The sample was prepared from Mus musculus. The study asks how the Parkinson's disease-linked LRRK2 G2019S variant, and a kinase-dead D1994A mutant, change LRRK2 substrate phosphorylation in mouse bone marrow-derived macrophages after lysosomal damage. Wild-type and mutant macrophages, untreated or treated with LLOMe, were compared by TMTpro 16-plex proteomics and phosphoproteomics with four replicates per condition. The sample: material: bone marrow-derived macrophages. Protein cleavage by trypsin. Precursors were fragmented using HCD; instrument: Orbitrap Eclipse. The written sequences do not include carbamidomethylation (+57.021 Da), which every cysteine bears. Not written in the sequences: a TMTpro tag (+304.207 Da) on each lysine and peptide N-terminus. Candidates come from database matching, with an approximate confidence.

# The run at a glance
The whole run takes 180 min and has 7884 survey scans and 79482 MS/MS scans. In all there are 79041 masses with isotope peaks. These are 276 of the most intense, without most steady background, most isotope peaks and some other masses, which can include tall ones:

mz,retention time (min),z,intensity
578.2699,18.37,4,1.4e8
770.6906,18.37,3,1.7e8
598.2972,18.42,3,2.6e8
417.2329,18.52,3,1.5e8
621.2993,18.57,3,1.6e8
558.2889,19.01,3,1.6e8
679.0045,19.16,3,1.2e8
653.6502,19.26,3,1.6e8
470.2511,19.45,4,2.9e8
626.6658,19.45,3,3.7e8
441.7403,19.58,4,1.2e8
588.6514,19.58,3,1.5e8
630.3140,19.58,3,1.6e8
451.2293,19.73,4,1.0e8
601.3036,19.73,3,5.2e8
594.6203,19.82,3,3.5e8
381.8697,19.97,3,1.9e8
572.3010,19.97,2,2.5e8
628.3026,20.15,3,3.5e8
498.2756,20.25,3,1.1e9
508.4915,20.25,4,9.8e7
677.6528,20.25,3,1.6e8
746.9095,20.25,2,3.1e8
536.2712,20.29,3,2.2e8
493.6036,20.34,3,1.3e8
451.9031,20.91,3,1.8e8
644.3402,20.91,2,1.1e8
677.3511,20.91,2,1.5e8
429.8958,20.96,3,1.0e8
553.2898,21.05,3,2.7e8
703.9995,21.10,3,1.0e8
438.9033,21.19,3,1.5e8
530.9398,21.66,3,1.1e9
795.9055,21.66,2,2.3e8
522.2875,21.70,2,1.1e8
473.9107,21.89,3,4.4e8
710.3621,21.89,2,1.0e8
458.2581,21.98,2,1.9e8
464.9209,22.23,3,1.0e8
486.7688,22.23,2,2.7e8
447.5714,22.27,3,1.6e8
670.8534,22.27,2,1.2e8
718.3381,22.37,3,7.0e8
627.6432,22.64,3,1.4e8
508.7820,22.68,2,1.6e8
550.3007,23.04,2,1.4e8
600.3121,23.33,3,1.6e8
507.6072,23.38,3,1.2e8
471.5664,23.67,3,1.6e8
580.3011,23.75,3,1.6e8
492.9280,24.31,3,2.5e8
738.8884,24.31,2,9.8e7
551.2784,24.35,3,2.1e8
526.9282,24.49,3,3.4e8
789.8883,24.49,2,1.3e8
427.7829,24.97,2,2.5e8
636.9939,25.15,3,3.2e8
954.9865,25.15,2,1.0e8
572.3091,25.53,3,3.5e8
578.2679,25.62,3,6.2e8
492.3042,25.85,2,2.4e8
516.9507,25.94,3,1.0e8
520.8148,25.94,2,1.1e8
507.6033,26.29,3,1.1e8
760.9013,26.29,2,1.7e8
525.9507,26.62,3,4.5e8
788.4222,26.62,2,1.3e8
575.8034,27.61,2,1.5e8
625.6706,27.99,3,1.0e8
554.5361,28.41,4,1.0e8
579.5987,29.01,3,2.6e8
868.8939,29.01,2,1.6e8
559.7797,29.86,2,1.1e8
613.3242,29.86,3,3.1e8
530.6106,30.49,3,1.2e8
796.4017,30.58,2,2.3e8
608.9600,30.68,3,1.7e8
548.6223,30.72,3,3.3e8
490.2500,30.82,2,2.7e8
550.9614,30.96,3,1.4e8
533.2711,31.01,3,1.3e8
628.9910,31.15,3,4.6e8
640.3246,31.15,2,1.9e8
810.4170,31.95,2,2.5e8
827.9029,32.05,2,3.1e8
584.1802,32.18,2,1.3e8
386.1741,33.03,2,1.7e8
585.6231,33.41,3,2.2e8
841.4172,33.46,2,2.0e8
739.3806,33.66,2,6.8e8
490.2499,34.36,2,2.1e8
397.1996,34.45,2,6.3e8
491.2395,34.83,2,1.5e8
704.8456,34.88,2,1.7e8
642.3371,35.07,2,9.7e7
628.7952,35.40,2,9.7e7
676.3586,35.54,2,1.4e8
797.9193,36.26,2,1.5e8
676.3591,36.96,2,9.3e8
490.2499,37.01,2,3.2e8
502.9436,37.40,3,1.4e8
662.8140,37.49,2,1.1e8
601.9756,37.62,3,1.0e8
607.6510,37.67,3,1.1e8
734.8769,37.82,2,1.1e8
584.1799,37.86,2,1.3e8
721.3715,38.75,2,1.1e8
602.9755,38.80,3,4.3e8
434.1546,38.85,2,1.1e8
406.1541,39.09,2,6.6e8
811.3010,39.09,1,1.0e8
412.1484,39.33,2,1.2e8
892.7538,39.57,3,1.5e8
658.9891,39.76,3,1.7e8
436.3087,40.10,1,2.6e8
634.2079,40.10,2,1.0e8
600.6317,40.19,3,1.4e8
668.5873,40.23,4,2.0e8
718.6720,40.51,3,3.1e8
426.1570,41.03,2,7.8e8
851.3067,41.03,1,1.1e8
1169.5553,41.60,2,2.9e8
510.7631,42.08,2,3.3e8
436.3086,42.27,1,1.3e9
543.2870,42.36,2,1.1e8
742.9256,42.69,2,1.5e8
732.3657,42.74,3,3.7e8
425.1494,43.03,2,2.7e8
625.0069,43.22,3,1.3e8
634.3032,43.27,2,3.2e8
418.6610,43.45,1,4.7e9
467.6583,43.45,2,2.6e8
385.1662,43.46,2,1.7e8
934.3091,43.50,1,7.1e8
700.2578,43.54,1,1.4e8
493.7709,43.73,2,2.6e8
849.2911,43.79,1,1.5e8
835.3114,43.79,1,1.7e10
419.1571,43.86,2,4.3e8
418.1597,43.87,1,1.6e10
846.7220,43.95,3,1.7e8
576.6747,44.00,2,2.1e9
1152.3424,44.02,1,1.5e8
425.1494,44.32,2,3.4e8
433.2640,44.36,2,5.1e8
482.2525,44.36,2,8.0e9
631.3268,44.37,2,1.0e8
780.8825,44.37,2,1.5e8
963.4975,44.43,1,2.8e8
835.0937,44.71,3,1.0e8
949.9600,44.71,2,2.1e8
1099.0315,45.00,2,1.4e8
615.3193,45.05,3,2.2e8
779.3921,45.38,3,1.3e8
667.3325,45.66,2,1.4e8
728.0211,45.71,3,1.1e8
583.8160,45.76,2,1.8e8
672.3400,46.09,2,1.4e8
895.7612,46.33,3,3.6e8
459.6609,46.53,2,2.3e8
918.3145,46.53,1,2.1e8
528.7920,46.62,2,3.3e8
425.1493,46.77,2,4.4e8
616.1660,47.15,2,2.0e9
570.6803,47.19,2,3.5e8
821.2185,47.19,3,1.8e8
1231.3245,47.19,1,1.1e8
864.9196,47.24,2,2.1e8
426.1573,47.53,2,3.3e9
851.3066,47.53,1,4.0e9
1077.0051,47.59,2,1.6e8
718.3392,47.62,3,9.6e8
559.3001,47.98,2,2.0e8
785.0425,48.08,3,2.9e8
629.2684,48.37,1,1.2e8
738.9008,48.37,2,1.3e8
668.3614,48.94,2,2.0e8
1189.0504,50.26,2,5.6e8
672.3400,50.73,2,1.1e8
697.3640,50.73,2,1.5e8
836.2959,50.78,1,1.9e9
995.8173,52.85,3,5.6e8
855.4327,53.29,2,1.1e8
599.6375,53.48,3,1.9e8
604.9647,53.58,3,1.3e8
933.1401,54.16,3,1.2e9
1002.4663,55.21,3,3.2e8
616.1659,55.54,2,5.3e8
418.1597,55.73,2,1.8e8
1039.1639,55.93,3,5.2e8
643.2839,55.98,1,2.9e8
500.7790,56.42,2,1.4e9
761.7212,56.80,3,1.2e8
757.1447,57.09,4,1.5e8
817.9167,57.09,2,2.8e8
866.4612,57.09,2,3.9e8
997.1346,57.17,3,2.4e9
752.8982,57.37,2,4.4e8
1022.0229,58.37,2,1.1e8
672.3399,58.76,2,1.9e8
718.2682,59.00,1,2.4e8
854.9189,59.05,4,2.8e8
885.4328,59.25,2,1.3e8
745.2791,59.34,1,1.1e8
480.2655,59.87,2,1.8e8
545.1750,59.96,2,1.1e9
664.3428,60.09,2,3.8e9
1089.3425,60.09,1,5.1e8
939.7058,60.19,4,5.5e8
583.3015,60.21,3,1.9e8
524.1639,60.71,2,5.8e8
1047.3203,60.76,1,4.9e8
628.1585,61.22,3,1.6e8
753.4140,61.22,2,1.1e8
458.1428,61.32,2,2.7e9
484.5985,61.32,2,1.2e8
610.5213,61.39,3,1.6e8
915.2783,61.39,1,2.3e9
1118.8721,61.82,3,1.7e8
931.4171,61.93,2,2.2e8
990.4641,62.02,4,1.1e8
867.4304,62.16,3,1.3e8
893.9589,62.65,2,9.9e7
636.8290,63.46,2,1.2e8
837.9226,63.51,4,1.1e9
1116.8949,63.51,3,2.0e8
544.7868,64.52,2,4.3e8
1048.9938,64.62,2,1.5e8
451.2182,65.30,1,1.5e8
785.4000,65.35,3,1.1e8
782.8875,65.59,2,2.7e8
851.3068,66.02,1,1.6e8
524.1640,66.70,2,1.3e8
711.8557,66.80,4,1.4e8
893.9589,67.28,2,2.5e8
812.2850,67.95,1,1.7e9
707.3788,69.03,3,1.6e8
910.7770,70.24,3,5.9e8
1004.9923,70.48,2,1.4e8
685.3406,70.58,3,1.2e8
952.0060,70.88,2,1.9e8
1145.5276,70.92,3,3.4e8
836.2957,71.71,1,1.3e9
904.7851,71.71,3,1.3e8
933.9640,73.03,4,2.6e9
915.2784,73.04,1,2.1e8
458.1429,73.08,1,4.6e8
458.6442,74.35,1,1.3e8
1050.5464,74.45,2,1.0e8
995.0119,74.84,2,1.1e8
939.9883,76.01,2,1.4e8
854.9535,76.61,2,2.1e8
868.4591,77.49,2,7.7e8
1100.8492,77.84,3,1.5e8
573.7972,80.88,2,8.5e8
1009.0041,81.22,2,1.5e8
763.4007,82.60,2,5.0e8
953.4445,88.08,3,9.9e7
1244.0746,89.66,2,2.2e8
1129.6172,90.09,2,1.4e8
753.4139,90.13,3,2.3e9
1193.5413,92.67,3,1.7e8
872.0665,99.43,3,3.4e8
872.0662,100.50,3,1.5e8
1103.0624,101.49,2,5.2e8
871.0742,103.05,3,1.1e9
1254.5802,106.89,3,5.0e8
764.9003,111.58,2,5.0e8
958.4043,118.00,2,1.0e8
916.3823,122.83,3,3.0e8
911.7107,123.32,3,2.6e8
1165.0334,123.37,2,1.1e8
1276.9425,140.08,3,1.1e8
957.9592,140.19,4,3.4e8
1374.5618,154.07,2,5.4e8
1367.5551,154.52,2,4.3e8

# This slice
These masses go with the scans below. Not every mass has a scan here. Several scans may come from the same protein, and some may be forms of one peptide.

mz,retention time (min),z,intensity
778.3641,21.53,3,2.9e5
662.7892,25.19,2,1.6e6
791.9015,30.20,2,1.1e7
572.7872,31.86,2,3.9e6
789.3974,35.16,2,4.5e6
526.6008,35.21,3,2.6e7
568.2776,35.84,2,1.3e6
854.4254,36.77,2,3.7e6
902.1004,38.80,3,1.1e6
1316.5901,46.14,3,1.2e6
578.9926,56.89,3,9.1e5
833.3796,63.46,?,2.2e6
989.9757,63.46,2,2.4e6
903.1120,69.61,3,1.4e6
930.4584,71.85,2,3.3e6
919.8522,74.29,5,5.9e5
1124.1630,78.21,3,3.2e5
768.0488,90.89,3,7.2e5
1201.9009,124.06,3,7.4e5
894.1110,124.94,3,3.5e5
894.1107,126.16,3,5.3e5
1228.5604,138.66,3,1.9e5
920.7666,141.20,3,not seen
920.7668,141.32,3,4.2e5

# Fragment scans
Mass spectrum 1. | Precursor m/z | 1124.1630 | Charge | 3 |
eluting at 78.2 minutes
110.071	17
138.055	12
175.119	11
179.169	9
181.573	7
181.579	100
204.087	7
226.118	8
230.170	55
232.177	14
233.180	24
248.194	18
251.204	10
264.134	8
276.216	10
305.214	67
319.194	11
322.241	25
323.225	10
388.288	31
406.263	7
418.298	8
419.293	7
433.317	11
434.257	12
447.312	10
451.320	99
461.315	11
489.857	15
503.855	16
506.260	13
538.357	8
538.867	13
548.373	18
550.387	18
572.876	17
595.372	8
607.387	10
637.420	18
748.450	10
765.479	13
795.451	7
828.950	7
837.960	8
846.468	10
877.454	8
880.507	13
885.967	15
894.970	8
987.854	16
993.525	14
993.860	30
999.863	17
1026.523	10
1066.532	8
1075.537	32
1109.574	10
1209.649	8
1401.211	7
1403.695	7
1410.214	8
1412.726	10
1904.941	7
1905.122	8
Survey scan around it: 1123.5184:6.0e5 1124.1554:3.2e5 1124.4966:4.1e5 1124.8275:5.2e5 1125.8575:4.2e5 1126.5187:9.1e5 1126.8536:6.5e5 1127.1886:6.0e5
Proposed peptide: RKLS(ph)S(ph)S(ph)S(ph)EEDDVNDDQSVK (fairly high)
From: SWI/SNF-related matrix-associated actin-dependent regulator of chromatin subfamily A containing DEAD/H box 1 (Smarcad1, Q04692)
Ion assignments: 305.214 (tag ion); 433.317 (a1+); 447.312 (b2++); 451.320 (y1+); 461.315 (b1+); 503.855 (b3++); 550.387 (y2+); 637.420 (y3+); 748.450 (y4-NH3+); 765.479 (y4+); 880.507 (y5+); 1109.574 (y7+)

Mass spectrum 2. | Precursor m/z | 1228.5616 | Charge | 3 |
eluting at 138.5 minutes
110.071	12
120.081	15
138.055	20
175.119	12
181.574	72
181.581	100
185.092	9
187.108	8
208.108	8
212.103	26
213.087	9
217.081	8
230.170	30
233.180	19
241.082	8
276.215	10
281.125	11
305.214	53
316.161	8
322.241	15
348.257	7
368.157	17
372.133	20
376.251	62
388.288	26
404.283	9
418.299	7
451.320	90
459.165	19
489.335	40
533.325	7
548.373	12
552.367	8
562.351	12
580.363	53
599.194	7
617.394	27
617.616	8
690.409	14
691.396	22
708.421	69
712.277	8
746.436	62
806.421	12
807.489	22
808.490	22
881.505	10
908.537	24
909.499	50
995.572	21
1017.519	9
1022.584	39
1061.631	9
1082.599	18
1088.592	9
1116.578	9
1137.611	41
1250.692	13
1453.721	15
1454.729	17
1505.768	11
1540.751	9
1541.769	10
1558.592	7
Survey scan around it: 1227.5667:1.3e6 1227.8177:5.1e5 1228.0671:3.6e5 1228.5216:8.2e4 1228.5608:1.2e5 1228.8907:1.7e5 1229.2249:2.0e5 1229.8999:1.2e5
Proposed peptide: AIQEYIDLSS(ph)DTEDVS(ph)PNCSSTVQEK (very low); AIQEYIDLS(ph)SDTEDVS(ph)PNCSSTVQEK (very low); AIQEYIDLS(ph)S(ph)DTEDVSPNCSSTVQEK (very low); AIQEYIDLSS(ph)DT(ph)EDVSPNCSSTVQEK (very low)
From: SWI/SNF-related matrix-associated actin-dependent regulator of chromatin subfamily A containing DEAD/H box 1 (Smarcad1, Q04692), if the peptide is right
Ion assignments for the first candidate: 212.103 (int(PN)); 217.081 (int(DT)); 305.214 (tag ion); 348.257 (a1+); 372.133 (int(PNC)); 376.251 (b1+); 451.320 (y1+); 459.165 (int(PNCS)); 489.335 (b2+); 562.351 (y2-H2O+); 580.363 (y2+); 617.394 (b3+); 690.409 (y3-H2O+); 691.396 (y3-NH3+); 708.421 (y3+); 746.436 (b4+); 807.489 (y4+); 808.490 (y4+ isotope); 881.505 (a5+); 908.537 (y5+); 909.499 (b5+); 995.572 (y6+); 1022.584 (b6+); 1082.599 (y7+); 1137.611 (b7+); 1250.692 (b8+); 1453.721 (y10+); 1454.729 (y10+ isotope)

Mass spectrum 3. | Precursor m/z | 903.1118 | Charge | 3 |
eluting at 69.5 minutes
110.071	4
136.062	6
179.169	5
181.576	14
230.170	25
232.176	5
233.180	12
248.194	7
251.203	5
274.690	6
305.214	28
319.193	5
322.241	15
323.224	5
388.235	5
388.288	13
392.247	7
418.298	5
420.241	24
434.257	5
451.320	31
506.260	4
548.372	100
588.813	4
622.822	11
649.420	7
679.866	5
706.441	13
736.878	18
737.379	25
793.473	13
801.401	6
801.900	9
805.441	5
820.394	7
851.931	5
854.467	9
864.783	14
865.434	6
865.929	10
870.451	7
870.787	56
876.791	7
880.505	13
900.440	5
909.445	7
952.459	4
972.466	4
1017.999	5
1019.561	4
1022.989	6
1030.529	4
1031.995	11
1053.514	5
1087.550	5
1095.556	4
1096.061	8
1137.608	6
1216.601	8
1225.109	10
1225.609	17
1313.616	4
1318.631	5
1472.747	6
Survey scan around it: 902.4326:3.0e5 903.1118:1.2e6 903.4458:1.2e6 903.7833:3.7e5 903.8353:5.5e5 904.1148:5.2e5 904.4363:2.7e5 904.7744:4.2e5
Proposed peptide: DCRTPLGAS(ph)LDEQSSGTPK (high)
From: Protein ITPRID2 (Itprid2, Q922B9)
Ion assignments: 274.690 (y2++); 305.214 (tag ion); 388.235 (y5-H2O++); 392.247 (a1+); 420.241 (b1+); 451.320 (y1+); 548.372 (y2+); 622.822 (b9-H3PO4++); 649.420 (y3+); 706.441 (y4+); 736.878 (b11-H3PO4++); 737.379 (b11-H3PO4++ isotope); 793.473 (y5+); 801.401 (b12-H3PO4++); 801.900 (b12-H3PO4++ isotope); 820.394 (b4-NH3+); 865.434 (b13-H3PO4++); 865.929 (b13-H3PO4++ isotope); 870.451 (prec-H3PO4+++); 880.505 (y6+); 952.459 (b15-H3PO4++); 1030.529 (b6-NH3+); 1087.550 (b7-NH3+); 1095.556 (y18-H3PO4++); 1096.061 (y18-H3PO4++ isotope); 1137.608 (y8+); 1472.747 (b11-H3PO4+)

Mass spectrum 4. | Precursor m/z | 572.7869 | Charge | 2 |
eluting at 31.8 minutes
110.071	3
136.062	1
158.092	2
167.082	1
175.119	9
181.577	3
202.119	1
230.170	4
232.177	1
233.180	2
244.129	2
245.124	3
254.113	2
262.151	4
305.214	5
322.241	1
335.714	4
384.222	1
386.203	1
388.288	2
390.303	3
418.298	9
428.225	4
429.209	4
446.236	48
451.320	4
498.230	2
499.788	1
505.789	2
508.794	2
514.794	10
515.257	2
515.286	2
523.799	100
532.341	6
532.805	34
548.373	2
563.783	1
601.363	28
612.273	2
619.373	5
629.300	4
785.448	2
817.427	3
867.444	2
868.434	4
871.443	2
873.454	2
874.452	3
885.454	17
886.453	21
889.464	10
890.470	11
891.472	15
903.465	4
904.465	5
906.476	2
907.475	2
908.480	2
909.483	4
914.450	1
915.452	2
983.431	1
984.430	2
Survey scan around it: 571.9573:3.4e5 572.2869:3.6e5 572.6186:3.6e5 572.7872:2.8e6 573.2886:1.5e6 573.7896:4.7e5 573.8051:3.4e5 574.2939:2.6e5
Proposed peptide: LNS(ph)PSSR (high)
From: DNA ligase 3 (Lig3, P97386)
Ion assignments: 158.092 (y1-NH3+); 175.119 (y1+); 245.124 (y2-NH3+); 262.151 (y2+); 305.214 (tag ion); 390.303 (a1+); 418.298 (b1+); 428.225 (y4-H2O+); 429.209 (y4-NH3+); 446.236 (y4+); 515.257 (y5-H3PO4+); 523.799 (prec-H3PO4++); 532.341 (b2+); 563.783 (prec-H2O++); 601.363 (b3-H3PO4+); 629.300 (y6-H3PO4+); 785.448 (b5-H3PO4+)

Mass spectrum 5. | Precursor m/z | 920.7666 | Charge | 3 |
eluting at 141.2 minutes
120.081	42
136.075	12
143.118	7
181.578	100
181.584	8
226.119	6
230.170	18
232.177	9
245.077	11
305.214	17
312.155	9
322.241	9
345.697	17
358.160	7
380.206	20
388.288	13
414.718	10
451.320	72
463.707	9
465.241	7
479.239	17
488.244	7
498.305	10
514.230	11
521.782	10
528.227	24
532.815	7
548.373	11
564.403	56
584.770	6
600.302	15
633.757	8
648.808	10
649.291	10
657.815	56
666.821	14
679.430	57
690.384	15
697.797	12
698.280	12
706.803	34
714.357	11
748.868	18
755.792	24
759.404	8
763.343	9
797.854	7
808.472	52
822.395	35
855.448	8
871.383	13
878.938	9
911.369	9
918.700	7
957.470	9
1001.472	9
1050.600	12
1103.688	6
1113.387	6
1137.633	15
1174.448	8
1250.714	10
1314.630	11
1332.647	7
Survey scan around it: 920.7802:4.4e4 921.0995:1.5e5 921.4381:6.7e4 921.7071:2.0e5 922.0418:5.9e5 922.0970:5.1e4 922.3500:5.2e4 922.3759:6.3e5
Proposed peptide: RNDS(ph)S(ph)ELEDLSELEDLK (high)
From: SWI/SNF-related matrix-associated actin-dependent regulator of chromatin subfamily A containing DEAD/H box 1 (Smarcad1, Q04692)
Ion assignments: 245.077 (int(ED)); 305.214 (tag ion); 345.697 (b3++); 358.160 (int(LED)); 380.206 (b4-H3PO4++); 451.320 (y1+); 463.707 (b5-H3PO4++); 528.227 (b6-H3PO4++); 564.403 (y2+); 584.770 (b7-H3PO4++); 633.757 (b7++); 649.291 (b8-H3PO4++); 679.430 (y3+); 690.384 (b3+); 698.280 (b8++); 706.803 (b9-H3PO4++); 755.792 (b9++); 759.404 (b4-H3PO4+); 763.343 (b10-H3PO4++); 808.472 (y4+); 871.383 (b12-H3PO4++); 911.369 (b12-H2O++); 1050.600 (y6+); 1137.633 (y7+); 1250.714 (y8+)

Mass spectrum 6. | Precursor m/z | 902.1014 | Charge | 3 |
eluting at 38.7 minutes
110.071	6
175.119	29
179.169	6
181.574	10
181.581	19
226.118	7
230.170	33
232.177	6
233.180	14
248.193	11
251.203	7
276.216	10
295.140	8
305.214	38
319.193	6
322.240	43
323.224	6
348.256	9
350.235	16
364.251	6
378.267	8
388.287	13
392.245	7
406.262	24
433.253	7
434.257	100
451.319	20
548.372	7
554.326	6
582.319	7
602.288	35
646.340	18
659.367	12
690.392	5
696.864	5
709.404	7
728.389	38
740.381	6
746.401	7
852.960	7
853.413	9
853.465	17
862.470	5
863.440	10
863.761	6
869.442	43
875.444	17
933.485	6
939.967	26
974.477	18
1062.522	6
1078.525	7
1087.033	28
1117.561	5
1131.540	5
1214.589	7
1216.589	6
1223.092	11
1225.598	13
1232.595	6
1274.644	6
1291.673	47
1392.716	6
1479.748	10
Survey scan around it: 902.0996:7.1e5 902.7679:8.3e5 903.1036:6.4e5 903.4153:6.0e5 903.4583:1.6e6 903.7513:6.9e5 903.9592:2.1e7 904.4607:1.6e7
Proposed peptide: EPQS(ph)PSSQSTPCKPTNDR (medium); EPQSPS(ph)SQSTPCKPTNDR (very low)
From: ATPase family gene 2 protein homolog A (Afg2a, Q3UMC0)
Ion assignments for the first candidate: 175.119 (y1+); 226.118 (int(PQ)); 305.214 (tag ion); 406.262 (a1+); 434.257 (b1+); 602.288 (y5+); 646.340 (y8++); 659.367 (b3+); 690.392 (int(PCK)); 696.864 (y9++); 728.389 (b4-H3PO4+); 740.381 (y10++); 869.442 (prec-H3PO4+++); 939.967 (y14++); 974.477 (y15-H3PO4++); 1087.033 (y17-H3PO4++); 1214.589 (b9-H3PO4+); 1274.644 (y8-NH3+); 1291.673 (y8+); 1392.716 (y9+); 1479.748 (y10+)

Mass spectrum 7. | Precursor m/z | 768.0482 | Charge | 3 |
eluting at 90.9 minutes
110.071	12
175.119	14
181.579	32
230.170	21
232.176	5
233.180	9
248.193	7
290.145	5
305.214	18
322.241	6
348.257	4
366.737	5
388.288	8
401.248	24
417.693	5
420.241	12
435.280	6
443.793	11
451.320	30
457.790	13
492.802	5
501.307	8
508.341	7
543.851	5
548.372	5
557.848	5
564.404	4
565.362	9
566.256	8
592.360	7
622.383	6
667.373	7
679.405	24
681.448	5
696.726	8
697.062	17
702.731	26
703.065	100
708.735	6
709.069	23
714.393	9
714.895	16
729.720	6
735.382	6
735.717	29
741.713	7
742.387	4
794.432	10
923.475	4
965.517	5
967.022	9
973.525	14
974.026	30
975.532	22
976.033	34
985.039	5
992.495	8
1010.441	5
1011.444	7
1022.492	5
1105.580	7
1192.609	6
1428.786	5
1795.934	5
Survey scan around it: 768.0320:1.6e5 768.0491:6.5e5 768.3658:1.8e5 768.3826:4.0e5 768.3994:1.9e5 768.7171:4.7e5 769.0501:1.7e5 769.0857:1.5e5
Proposed peptide: GRTLS(ph)ISLS(ph)EDGGGGK (high)
From: Protein ITPRID2 (Itprid2, Q922B9)
Ion assignments: 305.214 (tag ion); 366.737 (b4++); 401.248 (b5-H3PO4++); 451.320 (y1+); 457.790 (b6-H3PO4++); 501.307 (b2-NH3+); 508.341 (y2+); 557.848 (b8-H3PO4++); 565.362 (y3+); 622.383 (y4+); 679.405 (y5+); 735.382 (prec-H3PO4+++); 794.432 (y6+); 923.475 (y7+); 992.495 (y8-H3PO4+); 1105.580 (y9-H3PO4+); 1192.609 (y10-H3PO4+)

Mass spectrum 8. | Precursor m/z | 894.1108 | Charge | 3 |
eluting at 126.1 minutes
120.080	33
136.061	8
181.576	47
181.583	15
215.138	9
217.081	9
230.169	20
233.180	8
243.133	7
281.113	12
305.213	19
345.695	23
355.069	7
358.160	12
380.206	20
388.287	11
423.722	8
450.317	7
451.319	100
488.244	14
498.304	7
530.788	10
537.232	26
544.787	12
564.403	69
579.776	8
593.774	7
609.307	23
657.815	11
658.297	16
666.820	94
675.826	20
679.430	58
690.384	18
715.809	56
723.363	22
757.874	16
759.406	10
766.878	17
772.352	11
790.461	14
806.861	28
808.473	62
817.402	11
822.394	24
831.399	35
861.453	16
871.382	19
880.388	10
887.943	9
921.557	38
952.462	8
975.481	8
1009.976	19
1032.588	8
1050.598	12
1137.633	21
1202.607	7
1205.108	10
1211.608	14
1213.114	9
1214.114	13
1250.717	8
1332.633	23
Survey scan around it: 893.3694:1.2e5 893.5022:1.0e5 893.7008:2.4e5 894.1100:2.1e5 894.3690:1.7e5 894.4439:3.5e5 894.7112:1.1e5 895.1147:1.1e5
Against scan 5, the neutral mass is about 79.97 Da lighter. The peaks in common include that scan's b3++, y1+, y2+, y3+, y4+, y6+, y7+ and y8+. Moved by the same mass, divided by the ion's charge: scan 5's b7++ to 593.774, b8++ to 658.297, b9++ to 715.809.
Proposed peptide: RNDS(ph)SELEDLSELEDLK (high)
From: SWI/SNF-related matrix-associated actin-dependent regulator of chromatin subfamily A containing DEAD/H box 1 (Smarcad1, Q04692)
Ion assignments: 215.138 (int(EL-CO)); 217.081 (int(SE)); 243.133 (int(EL)); 305.213 (tag ion); 345.695 (b3++); 358.160 (int(LED)); 380.206 (b4-H3PO4++); 423.722 (b5-H3PO4++); 451.319 (y1+); 488.244 (b6-H3PO4++); 537.232 (b6++); 544.787 (b7-H3PO4++); 564.403 (y2+); 593.774 (b7++); 609.307 (b8-H3PO4++); 658.297 (b8++); 666.820 (b9-H3PO4++); 679.430 (y3+); 690.384 (b3+); 715.809 (b9++); 723.363 (b10-H3PO4++); 759.406 (b4-H3PO4+); 766.878 (b11-H3PO4++); 772.352 (b10++); 790.461 (y4-H2O+); 806.861 (b11-H2O++); 808.473 (y4+); 831.399 (b12-H3PO4++); 861.453 (prec-H3PO4+++); 871.382 (b12-H2O++); 880.388 (b12++); 887.943 (b13-H3PO4++); 921.557 (y5+); 952.462 (b14-H3PO4++); 975.481 (b6-H3PO4+); 1009.976 (b15-H3PO4++); 1032.588 (y6-H2O+); 1050.598 (y6+); 1137.633 (y7+); 1250.717 (y8+); 1332.633 (b9-H3PO4+)

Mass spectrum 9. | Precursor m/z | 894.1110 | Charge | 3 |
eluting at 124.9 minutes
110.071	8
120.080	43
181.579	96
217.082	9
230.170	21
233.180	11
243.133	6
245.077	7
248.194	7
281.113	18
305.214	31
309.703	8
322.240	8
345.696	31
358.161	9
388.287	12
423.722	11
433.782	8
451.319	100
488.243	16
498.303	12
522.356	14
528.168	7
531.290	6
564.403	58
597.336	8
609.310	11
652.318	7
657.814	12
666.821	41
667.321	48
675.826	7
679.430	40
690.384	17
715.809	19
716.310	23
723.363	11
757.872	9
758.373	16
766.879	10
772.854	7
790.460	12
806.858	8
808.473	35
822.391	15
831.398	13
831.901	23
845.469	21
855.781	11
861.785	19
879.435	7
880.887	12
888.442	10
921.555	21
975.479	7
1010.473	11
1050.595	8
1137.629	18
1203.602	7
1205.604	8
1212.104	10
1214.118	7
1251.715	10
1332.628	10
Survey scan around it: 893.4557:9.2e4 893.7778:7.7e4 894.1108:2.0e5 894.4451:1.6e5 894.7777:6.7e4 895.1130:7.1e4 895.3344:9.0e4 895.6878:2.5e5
Same precursor as scan 8. A modification may sit on another residue here, which would move the fragments between the two sites. Recurring here: scan 8's b9++, y1+, y2+, y3+, y4+, y5+, y6+ and y7+.
Proposed peptide: RNDSS(ph)ELEDLSELEDLK (medium); RNDS(ph)SELEDLSELEDLK (very low)
From: SWI/SNF-related matrix-associated actin-dependent regulator of chromatin subfamily A containing DEAD/H box 1 (Smarcad1, Q04692)
Ion assignments for the first candidate: 217.082 (int(SE)); 243.133 (int(EL)); 245.077 (int(ED)); 305.214 (tag ion); 345.696 (b3++); 358.161 (int(LED)); 423.722 (b5-H3PO4++); 451.319 (y1+); 488.243 (b6-H3PO4++); 564.403 (y2+); 609.310 (b8-H3PO4++); 666.821 (b9-H3PO4++); 667.321 (b9-H3PO4++ isotope); 679.430 (y3+); 690.384 (b3+); 715.809 (b9++); 716.310 (b9++ isotope); 723.363 (b10-H3PO4++); 766.879 (b11-H3PO4++); 790.460 (y4-H2O+); 806.858 (b11-H2O++); 808.473 (y4+); 831.398 (b12-H3PO4++); 831.901 (b12-H3PO4++ isotope); 888.442 (prec-NH3+++); 921.555 (y5+); 975.479 (b6-H3PO4+); 1050.595 (y6+); 1137.629 (y7+); 1332.628 (b9-H3PO4+)

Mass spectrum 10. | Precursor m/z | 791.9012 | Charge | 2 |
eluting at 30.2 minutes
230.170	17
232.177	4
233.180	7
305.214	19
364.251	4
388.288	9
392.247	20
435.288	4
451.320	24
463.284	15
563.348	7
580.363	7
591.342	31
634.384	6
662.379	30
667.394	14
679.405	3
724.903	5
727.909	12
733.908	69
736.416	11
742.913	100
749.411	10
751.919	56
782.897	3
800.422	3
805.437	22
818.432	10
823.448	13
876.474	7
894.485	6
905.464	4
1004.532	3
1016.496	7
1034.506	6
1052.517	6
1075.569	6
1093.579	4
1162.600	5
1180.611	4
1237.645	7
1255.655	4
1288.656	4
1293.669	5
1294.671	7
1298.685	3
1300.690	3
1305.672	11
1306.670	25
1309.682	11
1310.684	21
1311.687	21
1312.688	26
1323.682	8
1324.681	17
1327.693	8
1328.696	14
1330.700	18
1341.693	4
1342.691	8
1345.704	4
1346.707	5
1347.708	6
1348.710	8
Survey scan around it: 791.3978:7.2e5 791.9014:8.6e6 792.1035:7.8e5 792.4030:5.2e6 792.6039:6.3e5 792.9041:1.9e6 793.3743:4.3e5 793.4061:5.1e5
Proposed peptide: SAQASS(ph)SEK (high)
From: Protein ITPRID2 (Itprid2, Q922B9)
Ion assignments: 305.214 (tag ion); 364.251 (a1+); 392.247 (b1+); 435.288 (a2+); 451.320 (y1+); 463.284 (b2+); 563.348 (a3+); 580.363 (y2+); 591.342 (b3+); 634.384 (a4+); 662.379 (b4+); 667.394 (y3+); 736.416 (y4-H3PO4+); 742.913 (prec-H3PO4++); 749.411 (b5+); 782.897 (prec-H2O++); 818.432 (b6-H3PO4+); 823.448 (y5-H3PO4+); 894.485 (y6-H3PO4+); 905.464 (b7-H3PO4+); 1034.506 (b8-H3PO4+); 1093.579 (y8-H3PO4+)

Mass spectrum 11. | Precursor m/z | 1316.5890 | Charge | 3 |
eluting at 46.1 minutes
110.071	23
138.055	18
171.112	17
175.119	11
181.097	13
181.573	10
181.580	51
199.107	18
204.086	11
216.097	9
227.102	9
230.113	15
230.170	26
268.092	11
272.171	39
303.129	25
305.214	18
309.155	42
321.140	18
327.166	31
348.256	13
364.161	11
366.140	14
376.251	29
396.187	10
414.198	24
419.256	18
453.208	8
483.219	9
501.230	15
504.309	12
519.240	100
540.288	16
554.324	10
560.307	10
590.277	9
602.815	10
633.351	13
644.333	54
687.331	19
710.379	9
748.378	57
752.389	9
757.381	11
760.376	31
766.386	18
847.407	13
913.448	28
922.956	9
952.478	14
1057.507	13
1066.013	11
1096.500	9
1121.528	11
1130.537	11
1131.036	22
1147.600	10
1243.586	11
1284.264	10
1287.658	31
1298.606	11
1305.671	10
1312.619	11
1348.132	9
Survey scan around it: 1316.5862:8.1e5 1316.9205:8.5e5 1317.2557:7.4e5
Proposed peptide: AQEDSRGVGTPEPTNSAEEPEHAANGSAS(ph)PAPTQSS (medium); AQEDSRGVGTPEPTNSAEEPEHAANGS(ph)ASPAPTQSS (very low)
From: Receptor-type tyrosine-protein phosphatase C (Ptprc, P06800)
Ion assignments for the first candidate: 110.071 (imm. H); 171.112 (int(TP-CO)); 181.097 (int(TP-H2O)); 199.107 (int(TP)); 216.097 (int(TN)); 227.102 (int(PE)); 230.113 (int(TQ)); 303.129 (y3-H2O+); 305.214 (tag ion); 309.155 (int(PTQ-H2O)); 321.140 (y3+); 327.166 (int(PTQ)); 348.256 (a1+); 364.161 (int(PEH)); 376.251 (b1+); 414.198 (int(PTQS)); 501.230 (y5-H2O+); 504.309 (b2+); 519.240 (y5+); 590.277 (y6+); 602.815 (b9++); 633.351 (b3+); 644.333 (b10-H2O++); 687.331 (y7+); 748.378 (b4+); 757.381 (b12-H2O++); 766.386 (b12++); 913.448 (b15-H2O++); 1057.507 (b18-NH3++); 1066.013 (b18++); 1121.528 (b19-H2O++); 1130.537 (b19++); 1131.036 (b19++ isotope); 1147.600 (b8+); 1243.586 (b21++); 1287.658 (b10-H2O+); 1305.671 (b10+)

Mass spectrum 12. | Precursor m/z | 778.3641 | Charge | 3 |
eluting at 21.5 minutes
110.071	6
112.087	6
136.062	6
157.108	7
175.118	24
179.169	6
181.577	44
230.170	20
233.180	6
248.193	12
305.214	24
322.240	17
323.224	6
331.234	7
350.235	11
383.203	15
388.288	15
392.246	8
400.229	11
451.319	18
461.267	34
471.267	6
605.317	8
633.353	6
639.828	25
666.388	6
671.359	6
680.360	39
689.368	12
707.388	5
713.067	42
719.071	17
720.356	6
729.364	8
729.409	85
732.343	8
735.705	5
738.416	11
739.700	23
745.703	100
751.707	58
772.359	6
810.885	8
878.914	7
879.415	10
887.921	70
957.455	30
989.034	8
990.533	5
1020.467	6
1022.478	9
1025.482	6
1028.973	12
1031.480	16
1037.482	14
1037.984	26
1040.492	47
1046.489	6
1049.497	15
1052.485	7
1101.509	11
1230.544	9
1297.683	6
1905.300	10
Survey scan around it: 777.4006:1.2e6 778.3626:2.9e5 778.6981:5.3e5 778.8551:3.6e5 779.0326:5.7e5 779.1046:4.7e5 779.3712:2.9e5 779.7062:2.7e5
Proposed peptide: SS(ph)PGPHREGSPQTCAPAGR (high)
From: Endoribonuclease ZC3H12A (Zc3h12a, Q5D1E7)
Ion assignments: 110.071 (imm. H); 112.087 (imm. R-NH3); 157.108 (y1-H2O+); 175.118 (y1+); 305.214 (tag ion); 383.203 (y4-NH3+); 392.246 (b1+); 400.229 (y4+); 461.267 (b2-H3PO4+); 471.267 (y5+); 639.828 (b10-H3PO4++); 732.343 (y7+); 745.703 (prec-H3PO4+++); 772.359 (prec-H2O+++); 810.885 (y15++); 878.914 (y17-H2O++); 879.415 (y17-NH3++); 887.921 (y17++); 957.455 (y9+); 1101.509 (y11+); 1230.544 (y12+)

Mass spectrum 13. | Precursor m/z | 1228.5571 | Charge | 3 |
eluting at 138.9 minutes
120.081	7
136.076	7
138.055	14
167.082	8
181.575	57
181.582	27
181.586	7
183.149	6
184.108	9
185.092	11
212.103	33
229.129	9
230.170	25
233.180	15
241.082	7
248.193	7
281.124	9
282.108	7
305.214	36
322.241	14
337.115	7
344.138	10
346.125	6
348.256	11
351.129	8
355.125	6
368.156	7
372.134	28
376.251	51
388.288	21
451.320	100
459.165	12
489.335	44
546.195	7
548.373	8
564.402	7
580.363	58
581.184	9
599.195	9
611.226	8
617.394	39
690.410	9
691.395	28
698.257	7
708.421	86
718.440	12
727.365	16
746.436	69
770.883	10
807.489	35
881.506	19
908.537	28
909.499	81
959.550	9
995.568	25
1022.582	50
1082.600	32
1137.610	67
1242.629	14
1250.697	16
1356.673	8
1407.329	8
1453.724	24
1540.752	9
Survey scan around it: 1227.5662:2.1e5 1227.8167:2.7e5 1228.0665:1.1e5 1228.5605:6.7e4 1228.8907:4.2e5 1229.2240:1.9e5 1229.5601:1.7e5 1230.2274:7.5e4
Proposed peptide: AIQEYIDLS(ph)S(ph)DTEDVSPNCSSTVQEK (very low); AIQEYIDLSS(ph)DT(ph)EDVSPNCSSTVQEK (very low); AIQEYIDLS(ph)SDT(ph)EDVSPNCSSTVQEK (very low); AIQEYIDLSS(ph)DTEDVS(ph)PNCSSTVQEK (very low)
From: SWI/SNF-related matrix-associated actin-dependent regulator of chromatin subfamily A containing DEAD/H box 1 (Smarcad1, Q04692)
Ion assignments for the first candidate: 136.076 (imm. Y); 167.082 (int(SP-H2O)); 184.108 (int(PN-CO)); 185.092 (int(SP)); 212.103 (int(PN)); 305.214 (tag ion); 346.125 (int(DTE)); 348.256 (a1+); 372.134 (int(PNC)); 376.251 (b1+); 451.320 (y1+); 459.165 (int(SPNC)); 489.335 (b2+); 546.195 (int(PNCSS)); 580.363 (y2+); 617.394 (b3+); 690.410 (y3-H2O+); 691.395 (y3-NH3+); 708.421 (y3+); 718.440 (a4+); 727.365 (y10++); 746.436 (b4+); 770.883 (y11++); 807.489 (y4+); 881.506 (a5+); 908.537 (y5+); 909.499 (b5+); 995.568 (y6+); 1022.582 (b6+); 1082.600 (y7+); 1137.610 (b7+); 1242.629 (y8+); 1250.697 (b8+); 1356.673 (y9+); 1453.724 (y10+); 1540.752 (y11+)

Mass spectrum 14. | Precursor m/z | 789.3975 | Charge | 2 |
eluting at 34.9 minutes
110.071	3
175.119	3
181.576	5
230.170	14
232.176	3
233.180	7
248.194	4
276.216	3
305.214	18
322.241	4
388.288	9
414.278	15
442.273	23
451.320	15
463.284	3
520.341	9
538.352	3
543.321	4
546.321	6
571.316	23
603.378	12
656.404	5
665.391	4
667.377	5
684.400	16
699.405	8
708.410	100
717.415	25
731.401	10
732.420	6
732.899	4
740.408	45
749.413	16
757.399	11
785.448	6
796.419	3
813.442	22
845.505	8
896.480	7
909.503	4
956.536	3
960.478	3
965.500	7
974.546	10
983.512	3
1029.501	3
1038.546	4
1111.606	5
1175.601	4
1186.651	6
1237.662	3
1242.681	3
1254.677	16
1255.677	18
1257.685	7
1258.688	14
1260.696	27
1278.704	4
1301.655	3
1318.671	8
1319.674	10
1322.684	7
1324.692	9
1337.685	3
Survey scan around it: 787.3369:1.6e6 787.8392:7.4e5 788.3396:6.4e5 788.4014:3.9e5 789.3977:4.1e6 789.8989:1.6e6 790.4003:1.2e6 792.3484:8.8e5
Proposed peptide: HELEM(ox)S(ph)K (high)
From: Receptor-type tyrosine-protein phosphatase C (Ptprc, P06800)
Ion assignments: 110.071 (imm. H); 305.214 (tag ion); 414.278 (a1+); 442.273 (b1+); 451.320 (y1+); 520.341 (y2-H3PO4+); 543.321 (a2+); 571.316 (b2+); 656.404 (a3+); 667.377 (y3-H3PO4+); 684.400 (b3+); 740.408 (prec-H3PO4++); 757.399 (prec-CH4SO++); 785.448 (a4+); 796.419 (y4-H3PO4+); 813.442 (b4+); 896.480 (b5-CH4SO+); 909.503 (y5-H3PO4+); 960.478 (b5+); 1029.501 (b6-H3PO4+); 1038.546 (y6-H3PO4+)

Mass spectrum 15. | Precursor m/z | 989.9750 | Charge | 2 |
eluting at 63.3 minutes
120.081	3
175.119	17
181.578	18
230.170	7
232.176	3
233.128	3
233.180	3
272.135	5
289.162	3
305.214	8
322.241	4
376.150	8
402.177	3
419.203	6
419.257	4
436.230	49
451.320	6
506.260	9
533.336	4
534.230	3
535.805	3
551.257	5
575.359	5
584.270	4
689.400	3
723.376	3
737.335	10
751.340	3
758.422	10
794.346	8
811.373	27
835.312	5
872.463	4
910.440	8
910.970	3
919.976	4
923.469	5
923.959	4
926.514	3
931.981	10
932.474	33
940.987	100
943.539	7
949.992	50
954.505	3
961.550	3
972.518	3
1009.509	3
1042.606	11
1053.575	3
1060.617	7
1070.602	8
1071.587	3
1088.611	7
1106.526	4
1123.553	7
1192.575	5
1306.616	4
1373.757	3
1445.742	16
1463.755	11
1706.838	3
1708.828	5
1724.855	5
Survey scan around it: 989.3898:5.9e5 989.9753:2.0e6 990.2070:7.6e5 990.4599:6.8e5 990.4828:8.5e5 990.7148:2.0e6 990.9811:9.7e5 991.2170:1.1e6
Proposed peptide: NRNS(ph)NVVPYDFNR (high)
From: Receptor-type tyrosine-protein phosphatase C (Ptprc, P06800)
Ion assignments: 120.081 (imm. F); 175.119 (y1+); 272.135 (y2-NH3+); 289.162 (y2+); 305.214 (tag ion); 376.150 (int(PYD)); 419.203 (y3-NH3+); 419.257 (b1+); 436.230 (y3+); 534.230 (y4-NH3+); 535.805 (b7-H3PO4++); 551.257 (y4+); 575.359 (b2+); 689.400 (b3+); 723.376 (b10-H3PO4++); 758.422 (b4-H3PO4+); 794.346 (y6-NH3+); 811.373 (y6+); 872.463 (b5-H3PO4+); 910.440 (y7+); 940.987 (prec-H3PO4++); 1009.509 (y8+); 1070.602 (b7-H3PO4+); 1106.526 (y9-NH3+); 1123.553 (y9+); 1192.575 (y10-H3PO4+); 1306.616 (y11-H3PO4+); 1445.742 (b10-H3PO4+)

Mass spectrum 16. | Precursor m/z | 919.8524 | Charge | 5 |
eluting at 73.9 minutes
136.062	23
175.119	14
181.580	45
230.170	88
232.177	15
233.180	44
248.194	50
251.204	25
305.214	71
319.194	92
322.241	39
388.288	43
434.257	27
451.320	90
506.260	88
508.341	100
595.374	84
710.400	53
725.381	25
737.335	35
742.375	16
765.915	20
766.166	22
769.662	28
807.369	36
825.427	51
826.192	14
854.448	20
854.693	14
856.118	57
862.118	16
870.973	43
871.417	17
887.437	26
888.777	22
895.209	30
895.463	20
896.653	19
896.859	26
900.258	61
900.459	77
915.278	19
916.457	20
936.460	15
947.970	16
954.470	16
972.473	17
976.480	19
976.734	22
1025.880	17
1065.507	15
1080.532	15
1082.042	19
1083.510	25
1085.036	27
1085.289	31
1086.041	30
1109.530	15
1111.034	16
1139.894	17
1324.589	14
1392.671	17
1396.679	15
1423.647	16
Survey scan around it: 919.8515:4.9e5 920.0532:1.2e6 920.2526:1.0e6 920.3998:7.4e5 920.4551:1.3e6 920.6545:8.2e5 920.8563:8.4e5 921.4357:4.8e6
Proposed peptide: not identified

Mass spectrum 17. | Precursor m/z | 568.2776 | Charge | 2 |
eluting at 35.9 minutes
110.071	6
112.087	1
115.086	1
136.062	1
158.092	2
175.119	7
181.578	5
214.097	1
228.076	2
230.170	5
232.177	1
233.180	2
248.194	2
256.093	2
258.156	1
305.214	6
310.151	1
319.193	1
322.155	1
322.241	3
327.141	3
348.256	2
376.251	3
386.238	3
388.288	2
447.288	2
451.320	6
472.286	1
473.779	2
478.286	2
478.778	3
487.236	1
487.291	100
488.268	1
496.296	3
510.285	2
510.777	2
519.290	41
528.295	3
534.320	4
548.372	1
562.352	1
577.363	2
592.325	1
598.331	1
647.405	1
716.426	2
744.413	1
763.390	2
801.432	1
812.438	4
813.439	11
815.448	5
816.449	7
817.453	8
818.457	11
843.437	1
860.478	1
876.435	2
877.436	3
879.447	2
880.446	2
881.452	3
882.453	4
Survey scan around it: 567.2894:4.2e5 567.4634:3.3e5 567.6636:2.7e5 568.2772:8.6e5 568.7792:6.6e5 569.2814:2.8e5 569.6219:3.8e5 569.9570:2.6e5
Proposed peptide: AASLS(ph)M(ox)R (high)
From: BCL2/adenovirus E1B 19 kDa protein-interacting protein 3-like (Bnip3l, Q9Z2F7)
Ion assignments: 112.087 (imm. R-NH3); 158.092 (y1-NH3+); 175.119 (y1+); 258.156 (y2-CH4SO+); 305.214 (tag ion); 322.155 (y2+); 348.256 (a1+); 376.251 (b1+); 447.288 (b2+); 519.290 (prec-H3PO4++); 534.320 (b3+); 647.405 (b4+); 716.426 (b5-H3PO4+)

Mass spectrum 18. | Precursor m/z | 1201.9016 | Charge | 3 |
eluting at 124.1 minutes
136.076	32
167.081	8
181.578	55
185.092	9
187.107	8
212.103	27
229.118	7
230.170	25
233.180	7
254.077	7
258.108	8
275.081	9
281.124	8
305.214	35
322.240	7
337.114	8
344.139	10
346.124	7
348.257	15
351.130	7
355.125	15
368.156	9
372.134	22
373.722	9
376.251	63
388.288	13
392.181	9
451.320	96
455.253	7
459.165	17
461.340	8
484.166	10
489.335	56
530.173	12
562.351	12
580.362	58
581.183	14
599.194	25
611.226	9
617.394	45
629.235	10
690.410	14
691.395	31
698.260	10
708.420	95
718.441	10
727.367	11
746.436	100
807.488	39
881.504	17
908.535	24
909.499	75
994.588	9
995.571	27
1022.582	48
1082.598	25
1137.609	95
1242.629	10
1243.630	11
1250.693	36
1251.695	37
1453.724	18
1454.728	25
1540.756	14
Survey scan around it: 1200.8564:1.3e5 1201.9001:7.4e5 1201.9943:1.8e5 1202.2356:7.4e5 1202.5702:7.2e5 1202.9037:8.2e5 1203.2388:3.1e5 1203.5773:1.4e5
Proposed peptide: AIQEYIDLSS(ph)DTEDVSPNCSSTVQEK (low); AIQEYIDLS(ph)SDTEDVSPNCSSTVQEK (very low); AIQEYIDLSSDT(ph)EDVSPNCSSTVQEK (very low); AIQEYIDLSSDTEDVS(ph)PNCSSTVQEK (very low)
From: SWI/SNF-related matrix-associated actin-dependent regulator of chromatin subfamily A containing DEAD/H box 1 (Smarcad1, Q04692)
Ion assignments for the first candidate: 136.076 (imm. Y); 167.081 (int(SP-H2O)); 185.092 (int(SP)); 187.107 (int(VS)); 212.103 (int(PN)); 229.118 (int(ID)); 258.108 (int(QE)); 275.081 (int(NC)); 305.214 (tag ion); 346.124 (int(DTE)); 348.257 (a1+); 372.134 (int(PNC)); 376.251 (b1+); 392.181 (int(YID)); 451.320 (y1+); 459.165 (int(SPNC)); 461.340 (a2+); 489.335 (b2+); 562.351 (y2-H2O+); 580.362 (y2+); 617.394 (b3+); 690.410 (y3-H2O+); 691.395 (y3-NH3+); 708.420 (y3+); 718.441 (a4+); 727.367 (y10++); 746.436 (b4+); 807.488 (y4+); 881.504 (a5+); 908.535 (y5+); 909.499 (b5+); 994.588 (a6+); 995.571 (y6+); 1022.582 (b6+); 1082.598 (y7+); 1137.609 (b7+); 1242.629 (y8+); 1243.630 (y8+ isotope); 1250.693 (b8+); 1251.695 (b8+ isotope); 1453.724 (y10+); 1454.728 (y10+ isotope); 1540.756 (y11+)

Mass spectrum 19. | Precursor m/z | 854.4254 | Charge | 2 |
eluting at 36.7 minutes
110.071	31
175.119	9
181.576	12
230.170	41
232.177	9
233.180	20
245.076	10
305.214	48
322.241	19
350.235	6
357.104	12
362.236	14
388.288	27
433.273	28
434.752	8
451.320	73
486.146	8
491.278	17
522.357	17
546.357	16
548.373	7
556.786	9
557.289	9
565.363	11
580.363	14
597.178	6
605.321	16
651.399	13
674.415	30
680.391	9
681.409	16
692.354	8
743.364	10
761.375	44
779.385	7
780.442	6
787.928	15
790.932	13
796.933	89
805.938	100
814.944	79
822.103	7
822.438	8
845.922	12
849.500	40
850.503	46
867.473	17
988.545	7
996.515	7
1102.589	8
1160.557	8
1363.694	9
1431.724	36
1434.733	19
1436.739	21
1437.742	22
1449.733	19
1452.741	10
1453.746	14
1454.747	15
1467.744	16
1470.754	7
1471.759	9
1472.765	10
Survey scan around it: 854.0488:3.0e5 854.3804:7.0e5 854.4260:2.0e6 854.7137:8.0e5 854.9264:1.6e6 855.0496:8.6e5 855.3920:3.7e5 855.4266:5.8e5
Proposed peptide: GEGGSS(ph)PATEK (high)
From: Protein ITPRID2 (Itprid2, Q922B9)
Ion assignments: 305.214 (tag ion); 362.236 (b1+); 451.320 (y1+); 491.278 (b2+); 580.363 (y2+); 605.321 (b4+); 681.409 (y3+); 692.354 (b5+); 761.375 (b6-H3PO4+); 849.500 (y5+); 1160.557 (y8+)

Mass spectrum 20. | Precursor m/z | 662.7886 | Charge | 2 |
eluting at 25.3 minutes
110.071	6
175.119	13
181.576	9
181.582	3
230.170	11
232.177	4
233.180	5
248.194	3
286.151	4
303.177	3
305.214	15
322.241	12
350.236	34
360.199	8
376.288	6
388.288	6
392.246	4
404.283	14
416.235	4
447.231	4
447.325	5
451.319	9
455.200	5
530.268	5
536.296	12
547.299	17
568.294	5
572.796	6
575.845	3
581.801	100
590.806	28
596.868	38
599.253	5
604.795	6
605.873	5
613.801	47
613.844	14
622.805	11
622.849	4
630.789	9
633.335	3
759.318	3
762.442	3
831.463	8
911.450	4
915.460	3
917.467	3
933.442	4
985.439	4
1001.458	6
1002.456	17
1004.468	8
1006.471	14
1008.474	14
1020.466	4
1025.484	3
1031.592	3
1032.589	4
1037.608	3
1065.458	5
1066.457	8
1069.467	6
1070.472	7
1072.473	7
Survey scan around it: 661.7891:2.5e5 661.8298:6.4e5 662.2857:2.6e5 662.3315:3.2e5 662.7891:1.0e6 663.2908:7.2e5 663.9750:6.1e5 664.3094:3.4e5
Proposed peptide: VCS(ph)M(ox)SGQR (fairly high)
From: Protein ITPRID2 (Itprid2, Q922B9)
Ion assignments: 175.119 (y1+); 286.151 (y2-NH3+); 303.177 (y2+); 305.214 (tag ion); 360.199 (y3+); 376.288 (a1+); 404.283 (b1+); 447.231 (y4+); 530.268 (y5-CH4SO+); 613.801 (prec-H3PO4++); 630.789 (prec-CH4SO++); 633.335 (b3-H3PO4+)

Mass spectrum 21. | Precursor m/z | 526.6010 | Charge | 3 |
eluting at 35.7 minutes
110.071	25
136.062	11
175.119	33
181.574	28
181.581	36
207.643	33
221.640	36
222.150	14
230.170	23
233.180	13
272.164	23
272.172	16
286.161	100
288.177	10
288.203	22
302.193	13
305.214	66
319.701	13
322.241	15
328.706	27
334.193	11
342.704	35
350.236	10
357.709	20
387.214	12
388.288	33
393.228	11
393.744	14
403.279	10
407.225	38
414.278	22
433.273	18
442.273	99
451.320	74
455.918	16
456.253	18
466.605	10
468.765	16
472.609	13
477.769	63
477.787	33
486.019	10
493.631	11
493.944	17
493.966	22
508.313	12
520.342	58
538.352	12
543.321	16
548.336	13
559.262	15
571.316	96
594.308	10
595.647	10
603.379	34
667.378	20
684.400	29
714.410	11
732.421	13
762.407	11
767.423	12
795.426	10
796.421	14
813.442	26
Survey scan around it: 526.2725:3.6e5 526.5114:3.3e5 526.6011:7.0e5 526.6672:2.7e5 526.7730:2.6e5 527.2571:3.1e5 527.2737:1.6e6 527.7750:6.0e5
The same neutral mass as scan 14, at another charge. Recurring here: that scan's b1+, b2+, b3+, b4+ and y1+.
Proposed peptide: HELEM(ox)S(ph)K (high)
From: Receptor-type tyrosine-protein phosphatase C (Ptprc, P06800)
Ion assignments: 110.071 (imm. H); 221.640 (b1++); 286.161 (b2++); 305.214 (tag ion); 334.193 (y3-H3PO4++); 342.704 (b3++); 407.225 (b4++); 414.278 (a1+); 442.273 (b1+); 451.320 (y1+); 493.944 (prec-H3PO4+++); 520.342 (y2-H3PO4+); 543.321 (a2+); 571.316 (b2+); 667.378 (y3-H3PO4+); 684.400 (b3+); 795.426 (b4-H2O+); 796.421 (y4-H3PO4+); 813.442 (b4+)

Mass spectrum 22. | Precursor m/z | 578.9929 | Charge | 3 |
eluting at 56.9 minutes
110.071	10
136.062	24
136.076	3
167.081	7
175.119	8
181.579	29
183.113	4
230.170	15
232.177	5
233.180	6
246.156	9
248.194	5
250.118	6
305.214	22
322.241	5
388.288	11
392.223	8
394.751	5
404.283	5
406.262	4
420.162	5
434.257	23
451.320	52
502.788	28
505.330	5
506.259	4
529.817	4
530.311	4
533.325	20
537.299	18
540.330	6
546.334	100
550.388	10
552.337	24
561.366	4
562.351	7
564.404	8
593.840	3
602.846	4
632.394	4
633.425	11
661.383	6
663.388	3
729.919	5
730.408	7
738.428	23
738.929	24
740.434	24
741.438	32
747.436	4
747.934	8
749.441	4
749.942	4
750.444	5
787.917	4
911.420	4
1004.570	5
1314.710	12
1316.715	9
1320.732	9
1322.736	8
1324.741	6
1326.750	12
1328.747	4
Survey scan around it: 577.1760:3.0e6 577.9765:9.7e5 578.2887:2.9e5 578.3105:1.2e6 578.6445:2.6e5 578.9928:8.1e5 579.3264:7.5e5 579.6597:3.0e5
Proposed peptide: EVVRTDS(ph)LK (high)
From: Nuclear receptor subfamily 4 group A member 2 (Nr4a2, Q06219) (or a close relative)
Ion assignments: 305.214 (tag ion); 394.751 (b4++); 406.262 (a1+); 434.257 (b1+); 451.320 (y1+); 502.788 (b6++); 505.330 (a2+); 533.325 (b2+); 537.299 (b7-H3PO4++); 546.334 (prec-H3PO4+++); 564.404 (y2+); 593.840 (b8-H3PO4++); 632.394 (b3+); 633.425 (y3-H3PO4+); 1004.570 (b6+)

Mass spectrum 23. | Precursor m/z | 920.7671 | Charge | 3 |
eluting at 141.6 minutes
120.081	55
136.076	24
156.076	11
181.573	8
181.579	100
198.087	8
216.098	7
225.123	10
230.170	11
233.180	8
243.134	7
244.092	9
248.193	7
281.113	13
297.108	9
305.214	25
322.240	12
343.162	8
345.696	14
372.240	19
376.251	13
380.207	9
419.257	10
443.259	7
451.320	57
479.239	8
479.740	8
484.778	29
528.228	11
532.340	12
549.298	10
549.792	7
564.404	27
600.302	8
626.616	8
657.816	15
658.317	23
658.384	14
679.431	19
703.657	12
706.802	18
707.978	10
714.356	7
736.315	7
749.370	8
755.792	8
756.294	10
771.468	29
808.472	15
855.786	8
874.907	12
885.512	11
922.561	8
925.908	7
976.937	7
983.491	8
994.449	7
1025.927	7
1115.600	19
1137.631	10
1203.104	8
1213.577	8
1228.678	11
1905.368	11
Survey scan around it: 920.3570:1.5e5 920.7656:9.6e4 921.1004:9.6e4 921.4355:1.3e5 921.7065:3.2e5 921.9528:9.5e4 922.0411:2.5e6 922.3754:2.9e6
Same precursor as scan 5 and at about the same time. Recurring here: that scan's b3++, b9++, y1+, y2+, y3+, y4+ and y7+.
Proposed peptide: RNDS(ph)S(ph)ELEDLSELEDLK (high)
From: SWI/SNF-related matrix-associated actin-dependent regulator of chromatin subfamily A containing DEAD/H box 1 (Smarcad1, Q04692)
Ion assignments: 305.214 (tag ion); 345.696 (b3++); 380.207 (b4-H3PO4++); 451.320 (y1+); 528.228 (b6-H3PO4++); 564.404 (y2+); 679.431 (y3+); 706.802 (b9-H3PO4++); 755.792 (b9++); 756.294 (b9++ isotope); 808.472 (y4+); 1137.631 (y7+)

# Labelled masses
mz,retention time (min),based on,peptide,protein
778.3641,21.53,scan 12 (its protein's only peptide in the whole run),SS(ph)PGPHREGSPQTCAPAGR,Zc3h12a (rests on one peptide)
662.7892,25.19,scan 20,VCS(ph)M(ox)SGQR,Itprid2
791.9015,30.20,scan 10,SAQASS(ph)SEK,Itprid2
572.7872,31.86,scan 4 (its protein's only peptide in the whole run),LNS(ph)PSSR,Lig3 (rests on one peptide)
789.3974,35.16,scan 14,HELEM(ox)S(ph)K,Ptprc
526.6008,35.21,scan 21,HELEM(ox)S(ph)K,Ptprc
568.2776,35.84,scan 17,AASLS(ph)M(ox)R,Bnip3l
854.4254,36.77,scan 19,GEGGSS(ph)PATEK,Itprid2
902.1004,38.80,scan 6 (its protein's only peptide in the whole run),EPQS(ph)PSSQSTPCKPTNDR (site uncertain),Afg2a (rests on one peptide)
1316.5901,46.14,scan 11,AQEDSRGVGTPEPTNSAEEPEHAANGSAS(ph)PAPTQSS (site uncertain),Ptprc
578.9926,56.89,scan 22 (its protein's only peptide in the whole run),EVVRTDS(ph)LK,Nr4a2 (or a close relative) (rests on one peptide)
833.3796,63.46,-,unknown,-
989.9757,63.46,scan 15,NRNS(ph)NVVPYDFNR,Ptprc
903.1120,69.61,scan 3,DCRTPLGAS(ph)LDEQSSGTPK,Itprid2
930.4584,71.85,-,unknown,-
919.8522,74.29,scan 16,unknown,-
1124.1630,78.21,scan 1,RKLS(ph)S(ph)S(ph)S(ph)EEDDVNDDQSVK,Smarcad1
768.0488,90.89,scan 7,GRTLS(ph)ISLS(ph)EDGGGGK,Itprid2
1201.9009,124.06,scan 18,AIQEYIDLSS(ph)DTEDVSPNCSSTVQEK (site uncertain),Smarcad1
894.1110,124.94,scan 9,RNDSS(ph)ELEDLSELEDLK (site uncertain),Smarcad1
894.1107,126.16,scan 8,RNDS(ph)SELEDLSELEDLK,Smarcad1
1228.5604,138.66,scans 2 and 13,AIQEYIDLS(ph)S(ph)DTEDVSPNCSSTVQEK (site uncertain),Smarcad1
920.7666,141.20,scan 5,RNDS(ph)S(ph)ELEDLSELEDLK,Smarcad1
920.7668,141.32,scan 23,RNDS(ph)S(ph)ELEDLSELEDLK,Smarcad1

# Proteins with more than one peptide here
- Scans 1, 5, 8, 9, 13, 18 and 23: 3 peptides of SWI/SNF-related matrix-associated actin-dependent regulator of chromatin subfamily A containing DEAD/H box 1 (Smarcad1, Q04692). These scans cover residues 88-113, 141-157 and 207-225 of its 1021 residues. Scan 2 may belong here too.
- Scans 3, 7, 10, 19 and 20: 5 peptides of Protein ITPRID2 (Itprid2, Q922B9). These scans cover residues 82-100, 311-337, 436-444 and 701-708 of its 1252 residues.
- Scans 11, 14, 15 and 21: 3 peptides of Receptor-type tyrosine-protein phosphatase C (Ptprc, P06800). These scans cover residues 961-973, 978-984 and 1258-1293 of its 1293 residues.